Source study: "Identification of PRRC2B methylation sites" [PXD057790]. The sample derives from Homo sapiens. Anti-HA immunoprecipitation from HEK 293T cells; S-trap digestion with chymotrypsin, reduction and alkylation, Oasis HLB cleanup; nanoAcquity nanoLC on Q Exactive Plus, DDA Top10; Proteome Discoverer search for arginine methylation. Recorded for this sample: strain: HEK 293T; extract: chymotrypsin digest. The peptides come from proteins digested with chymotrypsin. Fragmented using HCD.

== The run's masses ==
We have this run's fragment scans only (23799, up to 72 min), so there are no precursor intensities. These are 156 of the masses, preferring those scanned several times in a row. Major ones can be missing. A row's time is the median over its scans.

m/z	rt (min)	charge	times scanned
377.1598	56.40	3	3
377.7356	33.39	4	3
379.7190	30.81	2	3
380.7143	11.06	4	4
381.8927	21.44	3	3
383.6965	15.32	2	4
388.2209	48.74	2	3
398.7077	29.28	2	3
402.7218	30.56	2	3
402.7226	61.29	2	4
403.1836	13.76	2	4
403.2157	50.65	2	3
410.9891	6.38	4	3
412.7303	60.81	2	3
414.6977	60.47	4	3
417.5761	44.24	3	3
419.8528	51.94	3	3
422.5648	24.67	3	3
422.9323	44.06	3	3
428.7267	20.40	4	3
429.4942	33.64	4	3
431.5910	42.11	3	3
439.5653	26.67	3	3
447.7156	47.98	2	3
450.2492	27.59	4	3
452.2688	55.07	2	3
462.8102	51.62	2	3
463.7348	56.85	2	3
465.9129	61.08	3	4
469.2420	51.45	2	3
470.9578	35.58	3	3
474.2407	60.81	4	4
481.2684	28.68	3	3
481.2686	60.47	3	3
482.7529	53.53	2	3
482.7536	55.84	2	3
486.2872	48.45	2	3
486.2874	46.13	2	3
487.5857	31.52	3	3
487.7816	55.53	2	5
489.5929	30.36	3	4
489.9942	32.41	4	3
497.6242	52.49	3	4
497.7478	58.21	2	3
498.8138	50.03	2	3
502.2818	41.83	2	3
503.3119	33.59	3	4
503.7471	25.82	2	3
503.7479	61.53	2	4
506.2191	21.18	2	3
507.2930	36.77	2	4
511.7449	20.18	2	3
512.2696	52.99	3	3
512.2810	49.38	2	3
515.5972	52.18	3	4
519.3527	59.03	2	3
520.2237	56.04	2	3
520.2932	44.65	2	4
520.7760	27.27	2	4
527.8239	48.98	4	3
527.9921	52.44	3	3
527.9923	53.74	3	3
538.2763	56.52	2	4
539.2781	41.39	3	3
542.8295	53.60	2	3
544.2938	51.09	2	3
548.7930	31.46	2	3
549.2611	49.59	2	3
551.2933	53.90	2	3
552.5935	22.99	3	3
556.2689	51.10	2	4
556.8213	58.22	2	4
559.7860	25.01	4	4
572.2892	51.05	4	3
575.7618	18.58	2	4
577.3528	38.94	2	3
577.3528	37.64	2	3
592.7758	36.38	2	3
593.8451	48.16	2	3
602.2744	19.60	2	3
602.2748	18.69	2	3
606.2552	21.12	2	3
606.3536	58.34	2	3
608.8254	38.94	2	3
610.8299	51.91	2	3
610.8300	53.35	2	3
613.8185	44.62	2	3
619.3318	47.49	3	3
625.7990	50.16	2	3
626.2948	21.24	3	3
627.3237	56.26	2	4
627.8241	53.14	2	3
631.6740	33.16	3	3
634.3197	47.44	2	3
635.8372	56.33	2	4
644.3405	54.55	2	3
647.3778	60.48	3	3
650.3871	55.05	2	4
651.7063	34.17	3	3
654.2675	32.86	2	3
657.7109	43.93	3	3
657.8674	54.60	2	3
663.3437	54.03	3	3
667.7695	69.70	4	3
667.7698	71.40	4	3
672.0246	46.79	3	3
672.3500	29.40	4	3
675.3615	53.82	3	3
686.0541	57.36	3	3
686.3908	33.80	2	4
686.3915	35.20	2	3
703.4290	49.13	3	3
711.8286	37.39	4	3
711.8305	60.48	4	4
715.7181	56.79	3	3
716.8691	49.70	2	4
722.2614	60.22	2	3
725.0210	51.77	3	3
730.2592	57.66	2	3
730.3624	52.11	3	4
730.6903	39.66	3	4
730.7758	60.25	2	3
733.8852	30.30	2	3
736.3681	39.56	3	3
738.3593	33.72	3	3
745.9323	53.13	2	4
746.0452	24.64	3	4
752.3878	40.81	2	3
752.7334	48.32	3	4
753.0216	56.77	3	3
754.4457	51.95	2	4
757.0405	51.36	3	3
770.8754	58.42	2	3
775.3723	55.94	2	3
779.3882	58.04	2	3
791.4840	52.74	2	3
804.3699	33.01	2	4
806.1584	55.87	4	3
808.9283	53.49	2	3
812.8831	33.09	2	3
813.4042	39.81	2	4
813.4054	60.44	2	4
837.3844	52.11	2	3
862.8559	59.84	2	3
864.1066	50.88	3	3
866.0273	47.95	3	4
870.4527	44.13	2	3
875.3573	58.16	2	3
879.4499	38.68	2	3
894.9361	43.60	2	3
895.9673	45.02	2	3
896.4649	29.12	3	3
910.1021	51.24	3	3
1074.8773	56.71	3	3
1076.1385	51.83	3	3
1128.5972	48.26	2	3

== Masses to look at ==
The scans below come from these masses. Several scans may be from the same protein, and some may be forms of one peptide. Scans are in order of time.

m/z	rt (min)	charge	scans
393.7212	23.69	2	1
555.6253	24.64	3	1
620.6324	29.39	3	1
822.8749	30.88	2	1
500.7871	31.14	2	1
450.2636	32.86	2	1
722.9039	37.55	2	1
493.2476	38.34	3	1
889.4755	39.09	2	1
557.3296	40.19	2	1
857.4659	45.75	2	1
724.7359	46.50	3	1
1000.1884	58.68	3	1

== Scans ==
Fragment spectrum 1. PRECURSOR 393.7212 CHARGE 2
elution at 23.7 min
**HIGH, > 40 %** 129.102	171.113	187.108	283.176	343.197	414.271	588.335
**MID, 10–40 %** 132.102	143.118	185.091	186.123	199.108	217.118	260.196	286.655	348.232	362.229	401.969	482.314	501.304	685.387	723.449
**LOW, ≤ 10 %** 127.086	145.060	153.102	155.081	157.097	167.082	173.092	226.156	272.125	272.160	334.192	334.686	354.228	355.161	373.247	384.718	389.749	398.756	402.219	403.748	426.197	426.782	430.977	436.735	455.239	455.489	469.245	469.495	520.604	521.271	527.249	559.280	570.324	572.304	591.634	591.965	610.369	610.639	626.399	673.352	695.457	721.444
Peak identities: 132.102: y1, 260.196: y2, 414.271: y4, 501.304: y5, 588.335: y6, 685.387: y7, 343.197: y7²⁺, 199.108: b2, 527.249: b6, 570.324: y6-H2O, 334.192: y7-H2O²⁺, 334.686: y7-NH3²⁺, 355.161: b4-H2O, 171.113: a2, 384.718: p-H2O²⁺, 127.086: int PG-CO, 155.081: int PG, 157.097: int PS-CO, 167.082: int PS-H2O, 185.091: int PS, 186.123: int GK, 272.125: int PSS, 283.176: int PGK, 426.197: int PSSPG
Best match: TPSSPGKL
Match probability: 0.99

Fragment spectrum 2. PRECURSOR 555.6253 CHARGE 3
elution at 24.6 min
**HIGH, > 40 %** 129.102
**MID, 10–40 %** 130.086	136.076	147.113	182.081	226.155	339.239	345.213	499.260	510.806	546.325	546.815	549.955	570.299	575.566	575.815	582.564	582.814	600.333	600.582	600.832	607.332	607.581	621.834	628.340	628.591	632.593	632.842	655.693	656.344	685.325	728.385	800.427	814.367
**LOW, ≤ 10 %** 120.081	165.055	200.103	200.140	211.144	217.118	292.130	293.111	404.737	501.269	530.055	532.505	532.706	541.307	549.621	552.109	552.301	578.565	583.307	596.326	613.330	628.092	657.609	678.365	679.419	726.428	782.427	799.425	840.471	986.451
Peak identities: 182.081: y1, 679.419: y5, 499.260: b5, 570.299: b6, 685.325: b7, 814.367: b8, 986.451: b10, 678.365: b13²⁺, 292.130: y2-H2O, 293.111: y2-NH3, 549.621: p-H2O³⁺, 549.955: p-NH3³⁺, 136.076: immonium Y
Best match: RGPTSADETAKKIQY
Match probability: 0.99

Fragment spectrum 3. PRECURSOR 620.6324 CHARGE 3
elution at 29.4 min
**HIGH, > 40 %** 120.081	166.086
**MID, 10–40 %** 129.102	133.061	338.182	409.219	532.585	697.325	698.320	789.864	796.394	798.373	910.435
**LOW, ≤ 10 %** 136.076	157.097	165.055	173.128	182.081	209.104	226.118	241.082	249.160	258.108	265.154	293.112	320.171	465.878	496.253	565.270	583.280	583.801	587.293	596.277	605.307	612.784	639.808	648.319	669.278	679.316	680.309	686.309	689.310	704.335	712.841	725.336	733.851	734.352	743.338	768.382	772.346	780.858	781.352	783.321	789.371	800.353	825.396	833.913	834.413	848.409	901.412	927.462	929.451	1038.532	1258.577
Peak identities: 166.086: y1, 265.154: y2, 338.182: b3, 409.219: b4, 496.253: b5, 583.280: b6, 697.325: b7, 796.394: b8, 910.435: b9, 1038.532: b10, 583.801: b11²⁺, 648.319: b12²⁺, 712.841: b13²⁺, 798.373: b15²⁺, 320.171: b3-H2O, 679.316: b7-H2O, 639.808: b12-NH3²⁺, 789.371: b15-H2O²⁺, 789.864: b15-NH3²⁺, 173.128: a2, 129.102: int GV-CO, 157.097: int GV, 209.104: int HA, 258.108: int QE, 120.081: immonium F
Best match: SIHASSNVNKQEENGVF
Match probability: 0.99

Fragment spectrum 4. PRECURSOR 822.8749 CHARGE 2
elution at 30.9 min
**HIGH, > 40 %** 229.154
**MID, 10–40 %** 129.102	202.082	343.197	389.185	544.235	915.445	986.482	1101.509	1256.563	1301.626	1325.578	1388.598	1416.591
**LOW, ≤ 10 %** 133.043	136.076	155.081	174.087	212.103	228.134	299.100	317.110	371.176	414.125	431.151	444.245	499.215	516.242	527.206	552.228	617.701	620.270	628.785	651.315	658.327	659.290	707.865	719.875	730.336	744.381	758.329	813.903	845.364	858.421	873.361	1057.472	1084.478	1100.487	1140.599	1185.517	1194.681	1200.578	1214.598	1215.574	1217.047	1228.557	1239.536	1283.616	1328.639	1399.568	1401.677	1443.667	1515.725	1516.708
Peak identities: 229.154: y2, 389.185: y3, 744.381: y6, 858.421: y7, 915.445: y8, 986.482: y9, 1101.509: y10, 1214.598: y11, 1328.639: y12, 1443.667: y13, 202.082: b2, 317.110: b3, 431.151: b4, 544.235: b5, 1057.472: b10, 1185.517: b11, 1256.563: b12, 628.785: b12²⁺, 1416.591: b13, 371.176: y3-H2O, 1084.478: y10-NH3, 299.100: b3-H2O, 414.125: b4-NH3, 527.206: b5-NH3, 1239.536: b12-NH3, 620.270: b12-NH3²⁺, 1399.568: b13-NH3, 174.087: a2, 516.242: a5, 1388.598: a13, 228.134: int NL, 133.043: immonium C(cam)
Best match: NSDNLDAGNRQAC[+57.0215]PL
Match probability: 0.99

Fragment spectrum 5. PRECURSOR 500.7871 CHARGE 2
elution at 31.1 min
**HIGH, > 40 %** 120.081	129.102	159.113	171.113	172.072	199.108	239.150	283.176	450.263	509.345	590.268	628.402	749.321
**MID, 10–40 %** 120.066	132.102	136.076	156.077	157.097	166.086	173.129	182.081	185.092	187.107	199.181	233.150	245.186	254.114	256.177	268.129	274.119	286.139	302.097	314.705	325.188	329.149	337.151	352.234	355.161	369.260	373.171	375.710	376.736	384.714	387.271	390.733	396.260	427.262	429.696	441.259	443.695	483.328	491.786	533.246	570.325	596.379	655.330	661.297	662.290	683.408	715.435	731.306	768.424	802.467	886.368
Compared with scan 1, the neutral mass is about 214.13 Da heavier. Shared peaks include scan 1's b2. Moved by the same mass, divided by the ion's charge: that scan's y4 to 628.402 (y6 here), y5 to 715.435 (y7 here), y6 to 802.467 (y8 here), y7²⁺ to 450.263 (y9²⁺ here).
Peak identities: 120.066: y1, 233.150: y2, 628.402: y6, 314.705: y6²⁺, 715.435: y7, 802.467: y8, 450.263: y9²⁺, 199.108: b2, 286.139: b3, 373.171: b4, 768.424: b8, 384.714: b8²⁺, 441.259: b9²⁺, 268.129: b3-H2O, 355.161: b4-H2O, 375.710: b8-H2O²⁺, 171.113: a2, 491.786: p-H2O²⁺, 283.176: int PGK, 396.260: int PGKL, 509.345: int PGKLL
Best match: TPSSPGKLLT
Match probability: 0.99

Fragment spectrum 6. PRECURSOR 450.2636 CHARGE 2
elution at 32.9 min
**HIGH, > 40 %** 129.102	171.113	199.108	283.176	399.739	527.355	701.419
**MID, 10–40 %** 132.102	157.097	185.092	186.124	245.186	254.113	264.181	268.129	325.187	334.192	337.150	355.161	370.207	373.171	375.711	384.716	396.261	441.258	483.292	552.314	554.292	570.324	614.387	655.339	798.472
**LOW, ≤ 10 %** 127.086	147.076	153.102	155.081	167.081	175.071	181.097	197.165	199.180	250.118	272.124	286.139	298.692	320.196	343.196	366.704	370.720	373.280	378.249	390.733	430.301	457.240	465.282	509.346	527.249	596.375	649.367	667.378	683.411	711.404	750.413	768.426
Compared with scan 5, this peptide measures about 101.05 Da lighter. Recurring here: scan 5's b2, b3, b4, b8 and b8²⁺. Moved by the same mass, divided by the ion's charge: that scan's y2 to 132.102 (y1 here), y6 to 527.355 (y5 here), y6²⁺ to 264.181 (y5²⁺ here), y7 to 614.387 (y6 here), y8 to 701.419 (y7 here).
Peak identities: 132.102: y1, 245.186: y2, 373.280: y3, 430.301: y4, 527.355: y5, 264.181: y5²⁺, 614.387: y6, 701.419: y7, 798.472: y8, 399.739: y8²⁺, 199.108: b2, 286.139: b3, 373.171: b4, 527.249: b6, 655.339: b7, 768.426: b8, 384.716: b8²⁺, 596.375: y6-H2O, 298.692: y6-H2O²⁺, 683.411: y7-H2O, 390.733: y8-H2O²⁺, 181.097: b2-H2O, 268.129: b3-H2O, 355.161: b4-H2O, 750.413: b8-H2O, 375.711: b8-H2O²⁺, 171.113: a2, 441.258: p-H2O²⁺, 127.086: int PG-CO, 147.076: int SS-CO, 155.081: int PG, 157.097: int PS-CO, 167.081: int PS-H2O, 175.071: int SS, 185.092: int PS, 186.124: int GK, 254.113: int PSS-H2O, 272.124: int PSS, 283.176: int PGK, 370.207: int SPGK, 396.261: int PGKL, 554.292: int PSSPGK
Best match: TPSSPGKLL
Match probability: 0.99

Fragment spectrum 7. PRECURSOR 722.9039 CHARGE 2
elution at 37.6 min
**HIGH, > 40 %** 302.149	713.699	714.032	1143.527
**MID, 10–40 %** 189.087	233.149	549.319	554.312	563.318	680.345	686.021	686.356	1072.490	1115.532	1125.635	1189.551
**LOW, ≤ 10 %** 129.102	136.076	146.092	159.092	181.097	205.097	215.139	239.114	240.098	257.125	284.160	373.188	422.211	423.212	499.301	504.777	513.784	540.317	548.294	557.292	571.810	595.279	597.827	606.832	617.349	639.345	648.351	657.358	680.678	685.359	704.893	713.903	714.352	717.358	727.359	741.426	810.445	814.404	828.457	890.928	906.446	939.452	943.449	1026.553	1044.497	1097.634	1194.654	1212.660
Peak identities: 233.149: y2, 617.349: y6, 499.301: b4, 741.426: b6, 828.457: b7, 1026.553: b9, 513.784: b9²⁺, 1125.635: b10, 563.318: b10²⁺, 1212.660: b11, 606.832: b11²⁺, 657.358: b12²⁺, 215.139: y2-H2O, 810.445: b7-H2O, 504.777: b9-H2O²⁺, 554.312: b10-H2O²⁺, 1194.654: b11-H2O, 597.827: b11-H2O²⁺, 648.351: b12-H2O²⁺, 1097.634: a10, 713.903: p-H2O²⁺
Best match: DRVKLESPTVSTL
Match probability: 0.99

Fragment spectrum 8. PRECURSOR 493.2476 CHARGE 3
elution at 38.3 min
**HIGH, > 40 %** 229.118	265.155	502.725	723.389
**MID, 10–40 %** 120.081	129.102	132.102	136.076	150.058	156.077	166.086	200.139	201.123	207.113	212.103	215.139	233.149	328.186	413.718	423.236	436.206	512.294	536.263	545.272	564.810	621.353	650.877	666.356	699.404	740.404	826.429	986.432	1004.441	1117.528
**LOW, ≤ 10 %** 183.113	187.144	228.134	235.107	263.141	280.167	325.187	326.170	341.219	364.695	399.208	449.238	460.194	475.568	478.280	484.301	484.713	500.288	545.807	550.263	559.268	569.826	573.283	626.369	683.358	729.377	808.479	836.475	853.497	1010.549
Peak identities: 132.102: y1, 233.149: y2, 1004.441: b9, 502.725: b9²⁺, 1117.528: b10, 559.268: b10²⁺, 215.139: y2-H2O, 436.206: b8-H2O²⁺, 986.432: b9-H2O, 550.263: b10-H2O²⁺
Best match: ESLHHGLDDIQTL
Match probability: 0.90

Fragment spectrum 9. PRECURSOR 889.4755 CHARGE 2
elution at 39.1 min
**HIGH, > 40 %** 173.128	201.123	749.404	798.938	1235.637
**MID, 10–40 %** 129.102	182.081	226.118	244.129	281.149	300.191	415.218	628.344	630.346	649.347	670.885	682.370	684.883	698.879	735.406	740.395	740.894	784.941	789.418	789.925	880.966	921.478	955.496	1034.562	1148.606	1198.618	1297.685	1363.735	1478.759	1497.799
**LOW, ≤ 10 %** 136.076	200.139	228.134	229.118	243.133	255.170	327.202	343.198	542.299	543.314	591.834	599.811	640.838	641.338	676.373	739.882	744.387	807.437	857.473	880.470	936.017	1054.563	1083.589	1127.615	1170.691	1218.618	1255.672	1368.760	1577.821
Peak identities: 182.081: y1, 281.149: y2, 807.437: y6, 921.478: y7, 1034.562: y8, 1148.606: y9, 1235.637: y10, 1363.735: y11, 682.370: y11²⁺, 1478.759: y12, 739.882: y12²⁺, 1577.821: y13, 789.418: y13²⁺, 201.123: b2, 300.191: b3, 415.218: b4, 543.314: b5, 630.346: b6, 744.387: b7, 857.473: b8, 1127.615: b10, 1255.672: b11, 628.344: b11²⁺, 1368.760: b12, 684.883: b12²⁺, 1497.799: b13, 749.404: b13²⁺, 798.938: b14²⁺, 1218.618: y10-NH3, 676.373: b12-NH3²⁺, 740.395: b13-H2O²⁺, 740.894: b13-NH3²⁺, 173.128: a2, 880.470: p-H2O²⁺, 880.966: p-NH3²⁺, 200.139: int NI-CO, 228.134: int NI, 229.118: int EV, 243.133: int LE, 244.129: int DK, 343.198: int VDK, 136.076: immonium Y, 789.925: y13²⁺ 13C
Best match: SLVDKSNINRQLEVY
Match probability: 0.90

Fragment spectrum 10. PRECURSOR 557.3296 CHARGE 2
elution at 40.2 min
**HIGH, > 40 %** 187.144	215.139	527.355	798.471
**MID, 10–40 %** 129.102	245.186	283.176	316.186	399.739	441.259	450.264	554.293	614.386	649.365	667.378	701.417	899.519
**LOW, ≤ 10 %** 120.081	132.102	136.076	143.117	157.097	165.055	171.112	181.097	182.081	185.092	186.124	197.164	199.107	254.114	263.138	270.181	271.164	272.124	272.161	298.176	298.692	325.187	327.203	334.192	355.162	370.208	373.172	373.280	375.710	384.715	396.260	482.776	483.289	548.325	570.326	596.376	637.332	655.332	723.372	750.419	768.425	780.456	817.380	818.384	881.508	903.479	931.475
Against scan 6, the neutral mass is about 214.13 Da heavier. The peaks in common include scan 6's y1, y2, y3, y5, y6, y7, y8 and y8²⁺.
Peak identities: 132.102: y1, 245.186: y2, 373.280: y3, 527.355: y5, 614.386: y6, 701.417: y7, 798.471: y8, 399.739: y8²⁺, 899.519: y9, 450.264: y9²⁺, 215.139: b2, 316.186: b3, 596.376: y6-H2O, 298.692: y6-H2O²⁺, 780.456: y8-H2O, 881.508: y9-H2O, 441.259: y9-H2O²⁺, 298.176: b3-H2O, 723.372: b8-H2O, 482.776: b10-H2O²⁺, 187.144: a2, 548.325: p-H2O²⁺, 157.097: int PS-CO, 171.112: int TP-CO, 181.097: int TP-H2O, 185.092: int PS, 186.124: int GK, 199.107: int TP, 254.114: int PSS-H2O, 272.124: int PSS, 283.176: int PGK, 370.208: int SPGK, 373.172: int TPSS, 396.260: int PGKL, 554.293: int PSSPGK
Best match: TLTPSSPGKLL
Match probability: 0.99

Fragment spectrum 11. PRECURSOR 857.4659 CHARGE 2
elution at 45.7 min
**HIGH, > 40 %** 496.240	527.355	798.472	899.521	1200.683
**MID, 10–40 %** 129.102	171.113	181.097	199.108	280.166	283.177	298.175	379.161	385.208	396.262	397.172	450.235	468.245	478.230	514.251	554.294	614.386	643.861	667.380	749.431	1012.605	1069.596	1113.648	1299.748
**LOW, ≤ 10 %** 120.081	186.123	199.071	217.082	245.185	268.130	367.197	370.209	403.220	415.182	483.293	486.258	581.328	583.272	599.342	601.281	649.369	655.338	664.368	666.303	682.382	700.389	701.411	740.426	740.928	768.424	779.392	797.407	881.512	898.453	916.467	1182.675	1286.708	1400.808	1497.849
Compared with scan 10, this peptide measures about 600.27 Da heavier. Shared peaks include that scan's y2, y5, y6, y7, y8 and y9. Shifted by that mass: that scan's b3 to 916.467 (b9 here).
Peak identities: 245.185: y2, 527.355: y5, 614.386: y6, 701.411: y7, 798.472: y8, 899.521: y9, 1012.605: y10, 1113.648: y11, 1200.683: y12, 1299.748: y13, 1400.808: y14, 1497.849: y15, 749.431: y15²⁺, 217.082: b2, 415.182: b4, 514.251: b5, 601.281: b6, 916.467: b9, 881.512: y9-H2O, 1182.675: y12-H2O, 740.426: y15-H2O²⁺, 199.071: b2-H2O, 397.172: b4-H2O, 496.240: b5-H2O, 583.272: b6-H2O, 797.407: b8-H2O, 898.453: b9-H2O, 486.258: a5, 171.113: int PT-CO, 181.097: int PT-H2O, 186.123: int GK, 199.108: int PT, 280.166: int PTV-H2O, 283.177: int PGK, 298.175: int PTV, 370.209: int SPGK, 385.208: int SPTV, 396.262: int PGKL, 403.220: int STLT, 554.294: int PSSPGK, 599.342: int PTVSTL, 740.928: y15-H2O²⁺ 13C
Best match: ESPTVSTLTPSSPGKLL
Match probability: 0.99

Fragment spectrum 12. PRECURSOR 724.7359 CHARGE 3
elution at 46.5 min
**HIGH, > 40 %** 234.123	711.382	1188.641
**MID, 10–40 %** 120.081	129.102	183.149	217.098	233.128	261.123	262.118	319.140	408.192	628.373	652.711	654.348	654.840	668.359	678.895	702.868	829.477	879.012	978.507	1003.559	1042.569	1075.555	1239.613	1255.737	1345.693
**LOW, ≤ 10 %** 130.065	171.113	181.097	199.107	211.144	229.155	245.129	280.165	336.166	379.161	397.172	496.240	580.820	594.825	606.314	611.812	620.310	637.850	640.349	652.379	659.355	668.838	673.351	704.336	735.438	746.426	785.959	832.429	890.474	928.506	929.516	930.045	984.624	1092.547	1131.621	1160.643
Peak identities: 984.624: y9, 1255.737: y12, 628.373: y12²⁺, 678.895: y13²⁺, 735.438: y14²⁺, 785.959: y15²⁺, 829.477: y16²⁺, 879.012: y17²⁺, 652.379: y19³⁺, 397.172: b4-H2O, 496.240: b5-H2O, 890.474: b18-NH3²⁺, 652.711: y19³⁺ 13C
Best match: ESPTVSTLTPSSPGKLLTRSL picked at isotope +1
Match probability: 0.90

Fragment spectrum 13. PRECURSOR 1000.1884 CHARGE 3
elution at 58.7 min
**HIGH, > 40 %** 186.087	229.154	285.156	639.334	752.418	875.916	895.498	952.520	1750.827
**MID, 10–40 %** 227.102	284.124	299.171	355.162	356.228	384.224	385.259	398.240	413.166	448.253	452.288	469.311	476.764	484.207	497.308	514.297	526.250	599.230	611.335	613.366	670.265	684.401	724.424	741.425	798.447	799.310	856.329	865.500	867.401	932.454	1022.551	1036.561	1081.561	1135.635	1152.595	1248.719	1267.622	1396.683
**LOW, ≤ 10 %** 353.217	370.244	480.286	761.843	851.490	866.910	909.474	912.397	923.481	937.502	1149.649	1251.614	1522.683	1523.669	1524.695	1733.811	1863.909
Peak identities: 229.154: y2, 385.259: y3, 514.297: y4, 613.366: y5, 684.401: y6, 741.425: y7, 798.447: y8, 895.498: y9, 448.253: y9²⁺, 952.520: y10, 476.764: y10²⁺, 1081.561: y11, 1152.595: y12, 1267.622: y13, 1750.827: y17, 875.916: y17²⁺, 1863.909: y18, 932.454: y18²⁺, 1251.614: y24²⁺, 186.087: b2, 285.156: b3, 384.224: b4, 497.308: b5, 909.474: b9, 1022.551: b10, 1135.635: b11, 1248.719: b12, 1733.811: y17-NH3, 866.910: y17-H2O²⁺, 867.401: y17-NH3²⁺, 480.286: b5-NH3, 356.228: a4, 469.311: a5, 227.102: int PE, 284.124: int PGE, 355.162: int PEQ, 413.166: int PGEE, 484.207: int PEQE, 526.250: int PGEEL, 599.230: int PEQED, 639.334: int PGEELL, 670.265: int PEQEDA
Best match: GQVVLPGEELLLPEQEDAEGPGGAVERPL
Match probability: 0.99

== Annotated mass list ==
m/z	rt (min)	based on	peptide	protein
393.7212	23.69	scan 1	TPSSPGKL	PYCR2
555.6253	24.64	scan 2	RGPTSADETAKKIQY	TRMT1L
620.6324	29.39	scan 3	SIHASSNVNKQEENGVF	TRMT1L
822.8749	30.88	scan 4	NSDNLDAGNRQAC[+57.0215]PL	TRMT1L
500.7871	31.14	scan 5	TPSSPGKLLT	PYCR2
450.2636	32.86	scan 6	TPSSPGKLL	PYCR2
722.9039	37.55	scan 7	DRVKLESPTVSTL	PYCR2
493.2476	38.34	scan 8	ESLHHGLDDIQTL	TRMT1L
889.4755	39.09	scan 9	SLVDKSNINRQLEVY	-
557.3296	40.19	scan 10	TLTPSSPGKLL	PYCR2
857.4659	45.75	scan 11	ESPTVSTLTPSSPGKLL	PYCR2
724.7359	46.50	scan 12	ESPTVSTLTPSSPGKLLTRSL picked at isotope +1	PYCR2
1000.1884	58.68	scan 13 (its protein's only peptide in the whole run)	GQVVLPGEELLLPEQEDAEGPGGAVERPL	EXOSC3 (rests on one peptide)

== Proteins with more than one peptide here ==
- Scans 1, 5, 6, 7, 10, 11 and 12: 7 peptides of Pyrroline-5-carboxylate reductase 2 (PYCR2, Q96C36). These scans cover residues 288-313 of its 320 residues.
- Scans 2, 3, 4 and 8: 4 peptides of tRNA (guanine(27)-N(2))-dimethyltransferase (TRMT1L, Q7Z2T5). These scans cover residues 109-123, 470-484, 547-559 and 576-592 of its 733 residues.